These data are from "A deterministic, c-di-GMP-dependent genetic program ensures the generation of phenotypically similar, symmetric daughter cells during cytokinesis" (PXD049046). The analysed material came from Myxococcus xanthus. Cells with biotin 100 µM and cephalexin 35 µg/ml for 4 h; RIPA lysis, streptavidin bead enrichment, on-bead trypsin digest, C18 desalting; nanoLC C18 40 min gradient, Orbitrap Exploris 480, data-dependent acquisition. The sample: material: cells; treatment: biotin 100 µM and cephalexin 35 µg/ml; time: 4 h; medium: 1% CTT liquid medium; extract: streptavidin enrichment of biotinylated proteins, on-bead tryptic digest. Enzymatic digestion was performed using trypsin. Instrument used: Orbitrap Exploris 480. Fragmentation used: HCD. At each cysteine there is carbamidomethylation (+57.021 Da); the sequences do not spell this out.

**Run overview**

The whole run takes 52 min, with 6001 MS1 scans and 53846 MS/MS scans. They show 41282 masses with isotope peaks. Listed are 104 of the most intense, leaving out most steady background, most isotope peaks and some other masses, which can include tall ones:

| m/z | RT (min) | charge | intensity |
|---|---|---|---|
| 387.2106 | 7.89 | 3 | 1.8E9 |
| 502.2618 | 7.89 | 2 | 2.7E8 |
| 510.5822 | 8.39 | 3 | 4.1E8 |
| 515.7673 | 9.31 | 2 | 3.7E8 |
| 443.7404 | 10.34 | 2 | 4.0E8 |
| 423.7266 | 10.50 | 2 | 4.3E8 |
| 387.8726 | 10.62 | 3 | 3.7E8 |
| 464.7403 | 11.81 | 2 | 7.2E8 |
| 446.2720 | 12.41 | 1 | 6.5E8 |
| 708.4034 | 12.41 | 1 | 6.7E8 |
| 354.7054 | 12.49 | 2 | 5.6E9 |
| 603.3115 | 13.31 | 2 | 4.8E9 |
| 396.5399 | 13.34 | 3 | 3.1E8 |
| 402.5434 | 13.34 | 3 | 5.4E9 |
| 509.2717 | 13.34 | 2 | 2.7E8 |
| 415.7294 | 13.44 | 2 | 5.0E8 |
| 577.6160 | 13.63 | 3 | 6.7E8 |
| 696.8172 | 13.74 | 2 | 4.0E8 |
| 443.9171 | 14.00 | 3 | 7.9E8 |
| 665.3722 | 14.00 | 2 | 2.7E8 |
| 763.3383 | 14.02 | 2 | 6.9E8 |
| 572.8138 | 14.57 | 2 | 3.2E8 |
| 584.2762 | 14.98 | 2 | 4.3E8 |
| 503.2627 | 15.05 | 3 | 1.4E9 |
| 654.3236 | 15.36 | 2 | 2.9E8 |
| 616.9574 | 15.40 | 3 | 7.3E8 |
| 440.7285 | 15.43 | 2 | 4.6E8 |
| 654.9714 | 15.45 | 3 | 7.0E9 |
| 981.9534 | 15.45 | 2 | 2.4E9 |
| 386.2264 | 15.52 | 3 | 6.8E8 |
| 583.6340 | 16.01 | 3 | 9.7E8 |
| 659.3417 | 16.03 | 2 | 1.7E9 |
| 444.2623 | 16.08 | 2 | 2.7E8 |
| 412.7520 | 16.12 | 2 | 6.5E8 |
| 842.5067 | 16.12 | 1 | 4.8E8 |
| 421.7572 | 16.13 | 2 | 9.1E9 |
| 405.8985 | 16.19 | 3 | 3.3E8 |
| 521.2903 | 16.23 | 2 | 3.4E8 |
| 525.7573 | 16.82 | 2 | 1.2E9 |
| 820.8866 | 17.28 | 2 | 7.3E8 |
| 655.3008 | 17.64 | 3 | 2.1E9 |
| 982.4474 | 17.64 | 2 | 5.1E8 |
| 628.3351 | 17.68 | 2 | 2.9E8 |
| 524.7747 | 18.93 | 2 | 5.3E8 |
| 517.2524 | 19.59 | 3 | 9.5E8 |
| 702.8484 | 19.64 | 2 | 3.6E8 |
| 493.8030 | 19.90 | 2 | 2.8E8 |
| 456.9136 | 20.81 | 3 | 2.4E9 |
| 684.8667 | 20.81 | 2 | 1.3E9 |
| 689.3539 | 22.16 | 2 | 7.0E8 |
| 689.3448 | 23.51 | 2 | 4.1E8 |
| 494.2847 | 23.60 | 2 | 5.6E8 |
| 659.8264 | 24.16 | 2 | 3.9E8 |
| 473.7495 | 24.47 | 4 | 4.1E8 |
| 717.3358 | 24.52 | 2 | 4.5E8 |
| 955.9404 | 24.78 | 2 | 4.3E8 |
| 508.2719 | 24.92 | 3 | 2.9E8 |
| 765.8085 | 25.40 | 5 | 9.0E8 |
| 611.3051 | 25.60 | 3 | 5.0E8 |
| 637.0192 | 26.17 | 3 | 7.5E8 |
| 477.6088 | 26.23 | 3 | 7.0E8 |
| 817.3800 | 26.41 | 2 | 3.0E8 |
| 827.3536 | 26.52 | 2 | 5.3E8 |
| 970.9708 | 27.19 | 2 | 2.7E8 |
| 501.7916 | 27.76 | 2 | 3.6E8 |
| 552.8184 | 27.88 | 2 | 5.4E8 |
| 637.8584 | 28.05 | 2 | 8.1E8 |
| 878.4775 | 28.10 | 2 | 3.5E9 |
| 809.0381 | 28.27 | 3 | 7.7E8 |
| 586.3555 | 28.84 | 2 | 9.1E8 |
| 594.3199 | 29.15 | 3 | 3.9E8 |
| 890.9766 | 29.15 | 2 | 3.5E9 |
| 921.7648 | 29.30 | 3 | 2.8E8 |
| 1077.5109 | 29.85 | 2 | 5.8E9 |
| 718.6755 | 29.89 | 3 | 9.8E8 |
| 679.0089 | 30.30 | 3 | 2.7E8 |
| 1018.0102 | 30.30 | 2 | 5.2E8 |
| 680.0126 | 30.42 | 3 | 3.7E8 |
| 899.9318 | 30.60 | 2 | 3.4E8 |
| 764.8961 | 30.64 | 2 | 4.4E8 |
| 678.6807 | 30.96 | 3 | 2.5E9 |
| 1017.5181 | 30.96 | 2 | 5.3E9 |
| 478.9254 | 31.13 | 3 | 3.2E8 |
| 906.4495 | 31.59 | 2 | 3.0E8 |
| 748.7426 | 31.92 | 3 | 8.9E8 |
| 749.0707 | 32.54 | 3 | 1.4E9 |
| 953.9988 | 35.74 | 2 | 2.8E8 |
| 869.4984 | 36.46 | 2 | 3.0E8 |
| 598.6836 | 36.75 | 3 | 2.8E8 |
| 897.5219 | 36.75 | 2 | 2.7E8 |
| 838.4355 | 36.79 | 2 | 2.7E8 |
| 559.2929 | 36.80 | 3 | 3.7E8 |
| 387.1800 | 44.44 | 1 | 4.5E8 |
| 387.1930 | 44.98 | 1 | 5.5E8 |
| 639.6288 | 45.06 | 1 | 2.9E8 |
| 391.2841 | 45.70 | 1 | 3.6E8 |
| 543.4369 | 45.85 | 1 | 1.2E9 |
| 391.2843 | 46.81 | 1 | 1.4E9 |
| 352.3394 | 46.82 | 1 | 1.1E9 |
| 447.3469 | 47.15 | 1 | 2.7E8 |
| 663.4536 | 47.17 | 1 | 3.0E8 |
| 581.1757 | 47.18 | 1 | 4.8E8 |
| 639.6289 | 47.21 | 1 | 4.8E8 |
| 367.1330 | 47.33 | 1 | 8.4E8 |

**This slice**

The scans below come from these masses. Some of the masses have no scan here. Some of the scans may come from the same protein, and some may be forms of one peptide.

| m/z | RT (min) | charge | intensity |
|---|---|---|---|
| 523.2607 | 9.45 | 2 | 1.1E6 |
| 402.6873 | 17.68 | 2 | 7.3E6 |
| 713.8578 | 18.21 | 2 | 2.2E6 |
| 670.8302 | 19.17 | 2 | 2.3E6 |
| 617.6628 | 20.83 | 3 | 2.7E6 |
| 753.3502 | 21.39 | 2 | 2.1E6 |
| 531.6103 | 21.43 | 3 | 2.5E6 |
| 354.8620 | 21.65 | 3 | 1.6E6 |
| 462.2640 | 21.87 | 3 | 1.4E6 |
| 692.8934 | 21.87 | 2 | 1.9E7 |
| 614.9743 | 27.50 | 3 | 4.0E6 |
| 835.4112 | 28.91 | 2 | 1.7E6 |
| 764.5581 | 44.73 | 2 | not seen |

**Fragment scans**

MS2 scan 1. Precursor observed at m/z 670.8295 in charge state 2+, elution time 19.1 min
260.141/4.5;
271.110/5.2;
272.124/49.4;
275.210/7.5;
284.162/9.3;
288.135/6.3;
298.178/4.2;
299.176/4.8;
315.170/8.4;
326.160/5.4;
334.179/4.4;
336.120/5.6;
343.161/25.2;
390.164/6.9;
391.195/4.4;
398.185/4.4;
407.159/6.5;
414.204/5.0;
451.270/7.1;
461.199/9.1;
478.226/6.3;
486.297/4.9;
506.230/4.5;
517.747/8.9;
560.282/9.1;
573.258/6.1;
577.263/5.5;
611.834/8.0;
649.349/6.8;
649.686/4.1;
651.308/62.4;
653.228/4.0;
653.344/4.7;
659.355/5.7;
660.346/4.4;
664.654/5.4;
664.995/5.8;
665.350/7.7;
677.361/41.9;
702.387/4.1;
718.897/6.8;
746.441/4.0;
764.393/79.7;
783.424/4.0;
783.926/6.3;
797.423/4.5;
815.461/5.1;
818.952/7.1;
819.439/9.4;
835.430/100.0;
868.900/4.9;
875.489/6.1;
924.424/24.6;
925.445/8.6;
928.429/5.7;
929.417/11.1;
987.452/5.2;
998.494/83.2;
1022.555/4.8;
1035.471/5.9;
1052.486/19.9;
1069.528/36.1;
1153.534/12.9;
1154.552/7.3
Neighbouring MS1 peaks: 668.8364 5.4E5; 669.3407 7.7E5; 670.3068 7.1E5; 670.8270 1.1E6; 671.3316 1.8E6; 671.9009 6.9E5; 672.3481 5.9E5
Peptide: GDVAYASPEYLR (prob. 99%)
Protein: Serine/threonine protein kinase (MXAN_1892, Q1DB36)
Explained peaks: 272.124: b3; 334.179: internal-VAY; 343.161: b4; 390.164: internal-PEY; 451.270: y3; 577.263: b6; 659.355: y5-H2O; 677.361: y5; 764.393: y6; 835.430: y7; 998.494: y8; 1069.528: y9

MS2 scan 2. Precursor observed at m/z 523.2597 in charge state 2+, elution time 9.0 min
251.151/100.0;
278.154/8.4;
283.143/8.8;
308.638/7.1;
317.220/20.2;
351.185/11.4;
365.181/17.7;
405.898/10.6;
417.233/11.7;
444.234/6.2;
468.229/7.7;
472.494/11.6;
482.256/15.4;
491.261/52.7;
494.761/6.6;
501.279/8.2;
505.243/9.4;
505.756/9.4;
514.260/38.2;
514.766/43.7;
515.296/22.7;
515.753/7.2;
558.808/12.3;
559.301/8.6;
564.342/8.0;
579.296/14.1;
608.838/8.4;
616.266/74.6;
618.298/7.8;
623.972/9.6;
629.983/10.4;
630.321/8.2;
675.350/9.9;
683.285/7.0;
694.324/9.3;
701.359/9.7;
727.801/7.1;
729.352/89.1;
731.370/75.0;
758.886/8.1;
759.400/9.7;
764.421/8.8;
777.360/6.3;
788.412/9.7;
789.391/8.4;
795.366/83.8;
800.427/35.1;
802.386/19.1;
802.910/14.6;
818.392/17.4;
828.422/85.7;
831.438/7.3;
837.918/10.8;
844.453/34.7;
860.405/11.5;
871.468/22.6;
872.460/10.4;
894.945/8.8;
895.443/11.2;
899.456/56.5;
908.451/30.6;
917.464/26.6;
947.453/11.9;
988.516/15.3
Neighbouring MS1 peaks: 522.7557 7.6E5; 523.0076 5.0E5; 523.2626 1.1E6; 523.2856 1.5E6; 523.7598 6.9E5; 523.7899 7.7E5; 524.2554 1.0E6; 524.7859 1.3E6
Peptide: no reliable match
Several fragments fit a peptide of similar m/z: TRDNEIVAK, charge 2, m/z 523.29; its peaks: 317.220: y3; 616.266: b5; 729.352: b6; 788.412: y7; 828.422: b7; 899.456: b8

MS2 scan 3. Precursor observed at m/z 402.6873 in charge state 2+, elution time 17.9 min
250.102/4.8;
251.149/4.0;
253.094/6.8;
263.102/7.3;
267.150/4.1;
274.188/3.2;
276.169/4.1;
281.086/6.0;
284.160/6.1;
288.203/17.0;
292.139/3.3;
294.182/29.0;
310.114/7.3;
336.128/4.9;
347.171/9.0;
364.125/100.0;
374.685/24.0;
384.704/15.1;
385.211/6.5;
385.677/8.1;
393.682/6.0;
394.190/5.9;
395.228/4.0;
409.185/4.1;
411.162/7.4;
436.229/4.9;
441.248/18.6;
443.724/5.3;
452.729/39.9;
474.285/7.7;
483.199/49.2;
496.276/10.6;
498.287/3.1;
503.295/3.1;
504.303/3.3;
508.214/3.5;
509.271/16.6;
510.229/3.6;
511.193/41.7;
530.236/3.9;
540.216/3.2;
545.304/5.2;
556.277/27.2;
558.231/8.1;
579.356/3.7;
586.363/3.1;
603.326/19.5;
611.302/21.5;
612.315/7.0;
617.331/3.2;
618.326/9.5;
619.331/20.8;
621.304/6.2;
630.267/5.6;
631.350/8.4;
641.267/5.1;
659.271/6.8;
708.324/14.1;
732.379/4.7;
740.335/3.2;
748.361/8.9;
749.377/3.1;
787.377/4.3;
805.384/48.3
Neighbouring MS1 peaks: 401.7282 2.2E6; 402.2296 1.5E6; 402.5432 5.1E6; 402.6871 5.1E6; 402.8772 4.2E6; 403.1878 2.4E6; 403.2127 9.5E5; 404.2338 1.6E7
Peptide: unknown
Several fragments fit a peptide of similar m/z: STLVGHDTFTK, charge 3, m/z 402.54; its peaks: 395.228: y3; 496.276: y4; 611.302: y5; 748.361: y6; 805.384: y7

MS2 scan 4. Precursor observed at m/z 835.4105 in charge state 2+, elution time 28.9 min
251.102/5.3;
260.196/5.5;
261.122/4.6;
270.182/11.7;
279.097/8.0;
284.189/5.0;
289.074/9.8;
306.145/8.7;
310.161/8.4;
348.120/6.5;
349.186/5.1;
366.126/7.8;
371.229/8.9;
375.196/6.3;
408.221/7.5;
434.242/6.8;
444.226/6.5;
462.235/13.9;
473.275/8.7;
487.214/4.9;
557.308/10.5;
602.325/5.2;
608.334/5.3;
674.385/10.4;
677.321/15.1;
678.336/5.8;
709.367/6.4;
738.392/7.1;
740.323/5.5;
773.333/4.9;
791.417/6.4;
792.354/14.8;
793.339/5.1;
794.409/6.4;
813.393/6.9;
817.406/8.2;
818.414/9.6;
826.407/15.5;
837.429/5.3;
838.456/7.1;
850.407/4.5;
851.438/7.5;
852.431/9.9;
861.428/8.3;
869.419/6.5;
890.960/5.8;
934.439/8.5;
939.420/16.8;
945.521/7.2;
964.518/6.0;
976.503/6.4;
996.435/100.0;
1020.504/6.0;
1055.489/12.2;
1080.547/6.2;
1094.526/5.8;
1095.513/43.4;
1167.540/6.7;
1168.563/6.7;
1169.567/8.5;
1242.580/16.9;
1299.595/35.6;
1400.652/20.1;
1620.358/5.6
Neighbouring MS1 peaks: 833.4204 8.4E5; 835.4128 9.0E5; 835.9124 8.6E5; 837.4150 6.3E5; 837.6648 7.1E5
Peptide: GVLTGFVGFDNTSEAR (prob. 99%)
Protein: histidine kinase (MXAN_0195, Q1DFU6)
Explained peaks: 270.182: b3; 306.145: internal-TGF; 371.229: b4; 375.196: y3; 444.226: y4-H2O; 462.235: y4; 557.308: b6-H2O; 674.385: b7; 677.321: y6; 792.354: y7; 826.407: parent-H2O^2+; 939.420: y8; 996.435: y9; 1095.513: y10; 1242.580: y11; 1299.595: y12; 1400.652: y13

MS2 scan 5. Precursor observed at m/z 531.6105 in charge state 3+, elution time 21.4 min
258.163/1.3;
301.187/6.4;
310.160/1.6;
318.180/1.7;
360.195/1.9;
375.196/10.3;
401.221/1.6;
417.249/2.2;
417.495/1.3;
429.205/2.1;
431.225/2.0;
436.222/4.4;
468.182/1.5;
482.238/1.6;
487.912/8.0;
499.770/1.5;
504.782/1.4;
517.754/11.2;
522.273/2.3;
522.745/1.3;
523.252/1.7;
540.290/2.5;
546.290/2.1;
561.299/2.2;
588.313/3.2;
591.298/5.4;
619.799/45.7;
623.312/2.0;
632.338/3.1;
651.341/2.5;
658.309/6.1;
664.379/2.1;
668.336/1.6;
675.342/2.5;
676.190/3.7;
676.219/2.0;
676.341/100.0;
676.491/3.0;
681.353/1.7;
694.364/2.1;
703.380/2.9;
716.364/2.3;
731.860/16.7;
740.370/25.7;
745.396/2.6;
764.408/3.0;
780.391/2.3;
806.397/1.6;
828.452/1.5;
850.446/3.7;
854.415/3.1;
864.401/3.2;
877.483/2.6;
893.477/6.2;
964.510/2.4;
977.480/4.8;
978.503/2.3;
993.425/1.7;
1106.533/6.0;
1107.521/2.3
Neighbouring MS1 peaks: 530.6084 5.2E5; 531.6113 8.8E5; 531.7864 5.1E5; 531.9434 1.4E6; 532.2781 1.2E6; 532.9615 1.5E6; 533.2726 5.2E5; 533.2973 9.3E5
Peptide: IQLGFYGRPADEAR (prob. 99%)
Protein: ABC transporter, ATP-binding protein (MXAN_0554, Q1DEV0)
Explained peaks: 318.180: internal-LGF; 375.196: y3; 436.222: y8^2+; 517.754: y9^2+; 619.799: y11^2+; 658.309: y6; 676.341: y12^2+; 731.860: y13-NH3^2+; 740.370: y13^2+; 854.415: y8-NH3

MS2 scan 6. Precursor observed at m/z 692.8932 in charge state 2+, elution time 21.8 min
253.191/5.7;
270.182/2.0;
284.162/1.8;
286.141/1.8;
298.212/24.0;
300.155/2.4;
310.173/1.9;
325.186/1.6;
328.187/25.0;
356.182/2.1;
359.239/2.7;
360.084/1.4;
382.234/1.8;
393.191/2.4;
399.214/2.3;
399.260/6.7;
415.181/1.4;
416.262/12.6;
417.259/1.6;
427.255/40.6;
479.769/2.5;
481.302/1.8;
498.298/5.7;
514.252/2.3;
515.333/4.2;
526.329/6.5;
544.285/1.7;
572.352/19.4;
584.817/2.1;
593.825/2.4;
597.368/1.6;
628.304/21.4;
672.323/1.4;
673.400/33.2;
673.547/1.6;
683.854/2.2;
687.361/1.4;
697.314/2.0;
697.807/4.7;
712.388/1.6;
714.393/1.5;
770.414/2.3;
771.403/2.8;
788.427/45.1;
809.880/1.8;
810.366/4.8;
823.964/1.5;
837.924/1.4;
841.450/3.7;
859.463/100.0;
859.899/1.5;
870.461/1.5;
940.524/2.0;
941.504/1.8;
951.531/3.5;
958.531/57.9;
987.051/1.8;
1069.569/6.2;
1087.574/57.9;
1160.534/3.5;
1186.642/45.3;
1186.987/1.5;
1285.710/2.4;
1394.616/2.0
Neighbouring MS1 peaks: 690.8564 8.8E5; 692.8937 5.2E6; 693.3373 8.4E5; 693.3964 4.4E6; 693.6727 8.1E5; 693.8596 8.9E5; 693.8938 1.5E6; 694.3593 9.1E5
Peptide: VVVEVADTGVGIAR (prob. 99%)
Protein: histidine kinase (MXAN_0195, Q1DFU6)
Explained peaks: 270.182: internal-VGI; 286.141: internal-VAD; 298.212: b3; 300.155: internal-EVA; 310.173: internal-VVE-H2O; 328.187: internal-VVE; 359.239: y3; 399.260: a4; 415.181: internal-EVAD; 416.262: y4; 427.255: b4; 479.769: y10^2+; 498.298: y5-NH3; 515.333: y5; 572.352: y6; 584.817: y12-H2O^2+; 593.825: y12^2+; 673.400: y7; 712.388: b7; 770.414: y8-H2O; 771.403: y8-NH3; 788.427: y8; 841.450: y9-H2O; 859.463: y9; 870.461: b9; 940.524: y10-H2O; 941.504: y10-NH3; 958.531: y10; 1069.569: y11-H2O; 1087.574: y11; 1186.642: y12; 1285.710: y13

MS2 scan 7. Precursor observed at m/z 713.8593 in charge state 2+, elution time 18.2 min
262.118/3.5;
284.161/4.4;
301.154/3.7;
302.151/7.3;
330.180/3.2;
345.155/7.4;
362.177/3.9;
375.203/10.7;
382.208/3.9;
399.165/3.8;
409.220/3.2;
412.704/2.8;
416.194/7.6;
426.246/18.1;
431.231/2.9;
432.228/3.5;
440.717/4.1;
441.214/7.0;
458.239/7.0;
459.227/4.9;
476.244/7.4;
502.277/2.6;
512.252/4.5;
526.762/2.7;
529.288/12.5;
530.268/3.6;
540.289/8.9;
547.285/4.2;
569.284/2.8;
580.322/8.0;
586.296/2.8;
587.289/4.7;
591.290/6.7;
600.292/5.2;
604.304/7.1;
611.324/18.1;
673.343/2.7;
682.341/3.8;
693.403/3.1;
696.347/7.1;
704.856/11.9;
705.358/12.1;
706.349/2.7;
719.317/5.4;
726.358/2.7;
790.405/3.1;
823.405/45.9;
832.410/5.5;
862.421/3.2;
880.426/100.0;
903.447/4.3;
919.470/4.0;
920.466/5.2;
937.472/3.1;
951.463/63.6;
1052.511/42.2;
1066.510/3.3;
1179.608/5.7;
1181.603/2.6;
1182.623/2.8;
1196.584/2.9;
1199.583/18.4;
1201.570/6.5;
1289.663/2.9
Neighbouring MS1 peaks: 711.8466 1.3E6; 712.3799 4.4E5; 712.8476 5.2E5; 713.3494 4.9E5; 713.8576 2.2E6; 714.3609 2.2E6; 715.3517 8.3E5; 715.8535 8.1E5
Peptide: LNFTAGPDANPGPR (prob. 99%)
Protein: DUF2914 domain-containing protein (MXAN_2025, Q1DAR9)
Explained peaks: 262.118: internal-NF; 375.203: b3; 409.220: y4-NH3; 426.246: y4; 440.717: y9^2+; 458.239: b4-H2O; 459.227: b4-NH3; 476.244: b4; 526.762: y11^2+; 540.289: y5; 547.285: b5; 586.296: b6-H2O; 587.289: b6-NH3; 591.290: y12-H2O^2+; 600.292: y12^2+; 604.304: b6; 611.324: y6; 704.856: parent-H2O^2+; 705.358: parent-H2O^2+ isotope; 726.358: y7; 823.405: y8; 862.421: y9-H2O; 880.426: y9; 951.463: y10; 1052.511: y11; 1199.583: y12

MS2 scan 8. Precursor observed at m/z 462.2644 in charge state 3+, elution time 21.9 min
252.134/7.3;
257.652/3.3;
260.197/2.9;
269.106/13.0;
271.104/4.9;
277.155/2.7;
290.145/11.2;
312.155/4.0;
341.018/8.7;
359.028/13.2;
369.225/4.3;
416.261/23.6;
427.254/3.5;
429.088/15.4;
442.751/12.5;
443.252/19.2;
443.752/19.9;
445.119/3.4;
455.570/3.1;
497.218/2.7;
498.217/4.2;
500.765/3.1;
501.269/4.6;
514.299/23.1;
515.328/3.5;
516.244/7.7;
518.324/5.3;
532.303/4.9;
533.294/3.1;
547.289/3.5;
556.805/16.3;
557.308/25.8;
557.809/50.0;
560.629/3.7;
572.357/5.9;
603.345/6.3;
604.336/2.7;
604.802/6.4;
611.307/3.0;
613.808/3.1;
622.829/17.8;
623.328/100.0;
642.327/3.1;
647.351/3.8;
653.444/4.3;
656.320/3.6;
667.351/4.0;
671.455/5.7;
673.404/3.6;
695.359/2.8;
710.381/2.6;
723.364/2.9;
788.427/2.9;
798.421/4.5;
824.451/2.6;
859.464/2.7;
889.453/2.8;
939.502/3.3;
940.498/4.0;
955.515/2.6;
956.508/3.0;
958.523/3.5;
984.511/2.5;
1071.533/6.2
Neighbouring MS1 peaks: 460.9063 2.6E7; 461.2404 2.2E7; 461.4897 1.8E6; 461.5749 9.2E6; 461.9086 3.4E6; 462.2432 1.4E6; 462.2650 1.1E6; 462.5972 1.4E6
The same neutral mass as scan 6, at another charge and at about the same time. Recurring here: that scan's b4, y4, y5, y6, y7, y8, y9 and y10.
Peptide: VVVEVADTGVGIAR (prob. 90%)
Protein: histidine kinase (MXAN_0195, Q1DFU6)
Explained peaks: 416.261: y4; 427.254: b4; 515.328: y5; 572.357: y6; 673.404: y7; 788.427: y8; 859.464: y9; 958.523: y10

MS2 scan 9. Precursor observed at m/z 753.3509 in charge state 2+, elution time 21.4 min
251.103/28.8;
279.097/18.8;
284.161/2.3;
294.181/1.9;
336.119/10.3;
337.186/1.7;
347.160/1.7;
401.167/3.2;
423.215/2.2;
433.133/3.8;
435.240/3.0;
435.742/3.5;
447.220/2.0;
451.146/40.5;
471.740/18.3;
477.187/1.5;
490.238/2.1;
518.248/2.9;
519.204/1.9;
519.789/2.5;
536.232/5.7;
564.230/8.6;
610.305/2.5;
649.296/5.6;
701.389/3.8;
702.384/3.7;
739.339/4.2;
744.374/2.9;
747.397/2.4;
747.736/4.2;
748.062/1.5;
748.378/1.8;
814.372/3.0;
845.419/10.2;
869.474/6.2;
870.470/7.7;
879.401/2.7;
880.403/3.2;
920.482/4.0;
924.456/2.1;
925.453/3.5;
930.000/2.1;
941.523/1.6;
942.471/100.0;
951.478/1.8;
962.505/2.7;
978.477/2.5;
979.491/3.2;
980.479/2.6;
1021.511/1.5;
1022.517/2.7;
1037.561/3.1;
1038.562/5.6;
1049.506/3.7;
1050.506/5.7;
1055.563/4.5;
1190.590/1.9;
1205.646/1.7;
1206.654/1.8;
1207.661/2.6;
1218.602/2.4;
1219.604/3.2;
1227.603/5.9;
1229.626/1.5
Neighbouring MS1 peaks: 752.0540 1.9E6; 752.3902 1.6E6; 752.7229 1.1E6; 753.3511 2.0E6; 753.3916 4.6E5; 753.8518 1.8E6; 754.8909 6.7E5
Peptide: DYGDIPPVMANEGK (prob. 99%)
Protein: histidine kinase (MXAN_0195, Q1DFU6)
Explained peaks: 251.103: a2; 279.097: b2; 294.181: internal-PPV; 336.119: b3; 423.215: y8^2+; 433.133: b4-H2O; 447.220: y4; 451.146: b4; 471.740: y9^2+; 536.232: a5; 564.230: b5; 610.305: internal-PPVMAN; 649.296: y6; 845.419: y8; 924.456: y9-H2O; 925.453: y9-NH3; 942.471: y9; 1055.563: y10; 1227.603: y12

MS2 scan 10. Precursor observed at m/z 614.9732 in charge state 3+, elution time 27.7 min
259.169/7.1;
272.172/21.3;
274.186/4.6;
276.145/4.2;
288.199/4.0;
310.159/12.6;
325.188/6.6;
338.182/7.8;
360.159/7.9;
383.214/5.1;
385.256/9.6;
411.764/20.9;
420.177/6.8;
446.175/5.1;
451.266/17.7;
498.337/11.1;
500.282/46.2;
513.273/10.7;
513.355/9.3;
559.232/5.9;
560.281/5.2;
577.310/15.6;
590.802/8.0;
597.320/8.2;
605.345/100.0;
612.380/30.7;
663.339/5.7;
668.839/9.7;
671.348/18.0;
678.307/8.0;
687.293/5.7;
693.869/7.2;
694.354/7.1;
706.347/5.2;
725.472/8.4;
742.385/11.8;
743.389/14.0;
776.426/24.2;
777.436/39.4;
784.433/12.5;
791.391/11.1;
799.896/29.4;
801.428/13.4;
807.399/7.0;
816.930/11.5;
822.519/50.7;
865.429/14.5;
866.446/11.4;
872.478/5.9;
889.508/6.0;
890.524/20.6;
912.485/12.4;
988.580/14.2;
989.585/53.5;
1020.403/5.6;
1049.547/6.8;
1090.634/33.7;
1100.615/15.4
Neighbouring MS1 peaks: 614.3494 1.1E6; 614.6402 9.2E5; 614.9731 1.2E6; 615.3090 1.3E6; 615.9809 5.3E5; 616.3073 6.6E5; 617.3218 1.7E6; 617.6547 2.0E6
Peptide: LMDFGVMHQLGTPSPGR (prob. 98%)
Protein: Serine/threonine protein kinase (MXAN_5886, Q1D000)
Explained peaks: 360.159: b3; 513.273: y5; 590.802: y11^2+; 668.839: y13^2+; 671.348: y7; 742.385: y14^2+; 784.433: y8; 791.391: y15-NH3^2+; 799.896: y15^2+; 912.485: y9; 1049.547: y10
Probably co-isolated: MKCPMNEEPLNLIPR, charge 3, m/z 614.64; its peaks: 272.172: y2; 385.256: y3; 420.177: b3; 498.337: y4; 612.380: y5; 725.472: y6; 822.519: y7; 1020.403: b8

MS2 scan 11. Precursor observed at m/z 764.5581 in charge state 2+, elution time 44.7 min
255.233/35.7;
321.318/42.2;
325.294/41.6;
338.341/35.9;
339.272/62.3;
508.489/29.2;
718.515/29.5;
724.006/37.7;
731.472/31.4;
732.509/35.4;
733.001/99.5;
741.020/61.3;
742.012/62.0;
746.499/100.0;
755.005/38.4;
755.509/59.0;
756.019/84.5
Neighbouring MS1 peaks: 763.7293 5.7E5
Peptide: unassigned

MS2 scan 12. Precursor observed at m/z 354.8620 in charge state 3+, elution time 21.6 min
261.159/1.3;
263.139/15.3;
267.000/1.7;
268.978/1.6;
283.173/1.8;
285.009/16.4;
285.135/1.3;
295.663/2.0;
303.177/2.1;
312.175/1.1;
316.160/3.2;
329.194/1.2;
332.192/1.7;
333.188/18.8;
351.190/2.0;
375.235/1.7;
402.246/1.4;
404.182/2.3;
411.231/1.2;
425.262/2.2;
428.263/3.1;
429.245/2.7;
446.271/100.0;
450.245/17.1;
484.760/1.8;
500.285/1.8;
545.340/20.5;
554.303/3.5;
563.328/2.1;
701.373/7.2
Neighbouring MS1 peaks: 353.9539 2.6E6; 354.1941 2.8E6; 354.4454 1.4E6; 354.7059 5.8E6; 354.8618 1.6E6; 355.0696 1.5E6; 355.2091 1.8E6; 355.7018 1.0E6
Peptide: VYVFELHR (prob. 90%)
Protein: histidine kinase (MXAN_0195, Q1DFU6)
Explained peaks: 263.139: b2; 312.175: y2; 351.190: y5^2+; 425.262: y3; 554.303: y4; 701.373: y5

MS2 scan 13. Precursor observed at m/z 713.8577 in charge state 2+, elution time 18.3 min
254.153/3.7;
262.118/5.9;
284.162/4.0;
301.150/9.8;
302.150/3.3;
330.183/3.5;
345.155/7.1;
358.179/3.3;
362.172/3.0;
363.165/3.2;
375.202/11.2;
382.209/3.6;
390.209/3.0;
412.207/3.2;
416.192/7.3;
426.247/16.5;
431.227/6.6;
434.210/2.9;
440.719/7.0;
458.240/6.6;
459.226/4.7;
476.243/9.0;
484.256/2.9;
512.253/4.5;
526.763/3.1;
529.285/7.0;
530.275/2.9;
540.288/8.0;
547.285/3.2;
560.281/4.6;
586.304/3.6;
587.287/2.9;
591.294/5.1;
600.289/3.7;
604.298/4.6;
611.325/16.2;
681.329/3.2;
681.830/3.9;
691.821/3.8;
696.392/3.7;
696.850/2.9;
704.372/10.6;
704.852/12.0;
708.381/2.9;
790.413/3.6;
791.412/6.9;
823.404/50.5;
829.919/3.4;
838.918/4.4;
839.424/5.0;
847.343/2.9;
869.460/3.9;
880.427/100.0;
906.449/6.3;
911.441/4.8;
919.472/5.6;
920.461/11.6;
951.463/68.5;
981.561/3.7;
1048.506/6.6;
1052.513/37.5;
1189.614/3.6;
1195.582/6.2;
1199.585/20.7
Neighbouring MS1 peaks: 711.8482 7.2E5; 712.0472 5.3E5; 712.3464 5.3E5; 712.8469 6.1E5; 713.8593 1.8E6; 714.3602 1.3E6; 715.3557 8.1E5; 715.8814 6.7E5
Same precursor as scan 7 and at about the same time. The peaks in common include scan 7's y8, y9, y9^2+, y10, y11, y11^2+, y12 and y12^2+.
Peptide: LNFTAGPDANPGPR (prob. 99%)
Protein: DUF2914 domain-containing protein (MXAN_2025, Q1DAR9)
Explained peaks: 262.118: internal-NF; 345.155: internal-NFT-H2O; 358.179: b3-NH3; 363.165: internal-NFT; 375.202: b3; 412.207: y8^2+; 426.247: y4; 440.719: y9^2+; 458.240: b4-H2O; 459.226: b4-NH3; 476.243: b4; 526.763: y11^2+; 529.285: b5-H2O; 540.288: y5; 547.285: b5; 586.304: b6-H2O; 587.287: b6-NH3; 591.294: y12-H2O^2+; 600.289: y12^2+; 604.298: b6; 611.325: y6; 704.852: parent-H2O^2+; 823.404: y8; 880.427: y9; 951.463: y10; 1052.513: y11; 1199.585: y12

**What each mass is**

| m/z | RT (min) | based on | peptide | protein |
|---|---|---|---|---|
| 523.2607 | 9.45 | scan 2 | unassigned | - |
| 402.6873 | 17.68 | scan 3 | unassigned | - |
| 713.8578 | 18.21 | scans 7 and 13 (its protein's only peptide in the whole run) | LNFTAGPDANPGPR | DUF2914 domain-containing protein (Q1DAR9) (rests on one peptide) |
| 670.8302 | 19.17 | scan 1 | GDVAYASPEYLR | Serine/threonine protein kinase (Q1DB36) |
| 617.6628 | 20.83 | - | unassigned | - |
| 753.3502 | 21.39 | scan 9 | DYGDIPPVMANEGK | histidine kinase (Q1DFU6) |
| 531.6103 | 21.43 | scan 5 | IQLGFYGRPADEAR | ABC transporter, ATP-binding protein (Q1DEV0) |
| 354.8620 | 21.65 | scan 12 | VYVFELHR | histidine kinase (Q1DFU6) |
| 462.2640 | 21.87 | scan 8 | VVVEVADTGVGIAR | histidine kinase (Q1DFU6) |
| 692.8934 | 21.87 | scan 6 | VVVEVADTGVGIAR | histidine kinase (Q1DFU6) |
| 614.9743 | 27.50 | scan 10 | LMDFGVMHQLGTPSPGR | Serine/threonine protein kinase (Q1D000) |
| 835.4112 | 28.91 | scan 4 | GVLTGFVGFDNTSEAR | histidine kinase (Q1DFU6) |
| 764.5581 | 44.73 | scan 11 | unassigned | - |

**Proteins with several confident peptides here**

- Scans 4, 6, 8, 9 and 12: 4 peptides of histidine kinase (MXAN_0195, Q1DFU6). These scans cover residues 195-202, 284-299, 699-712 and 750-763 of its 967 residues.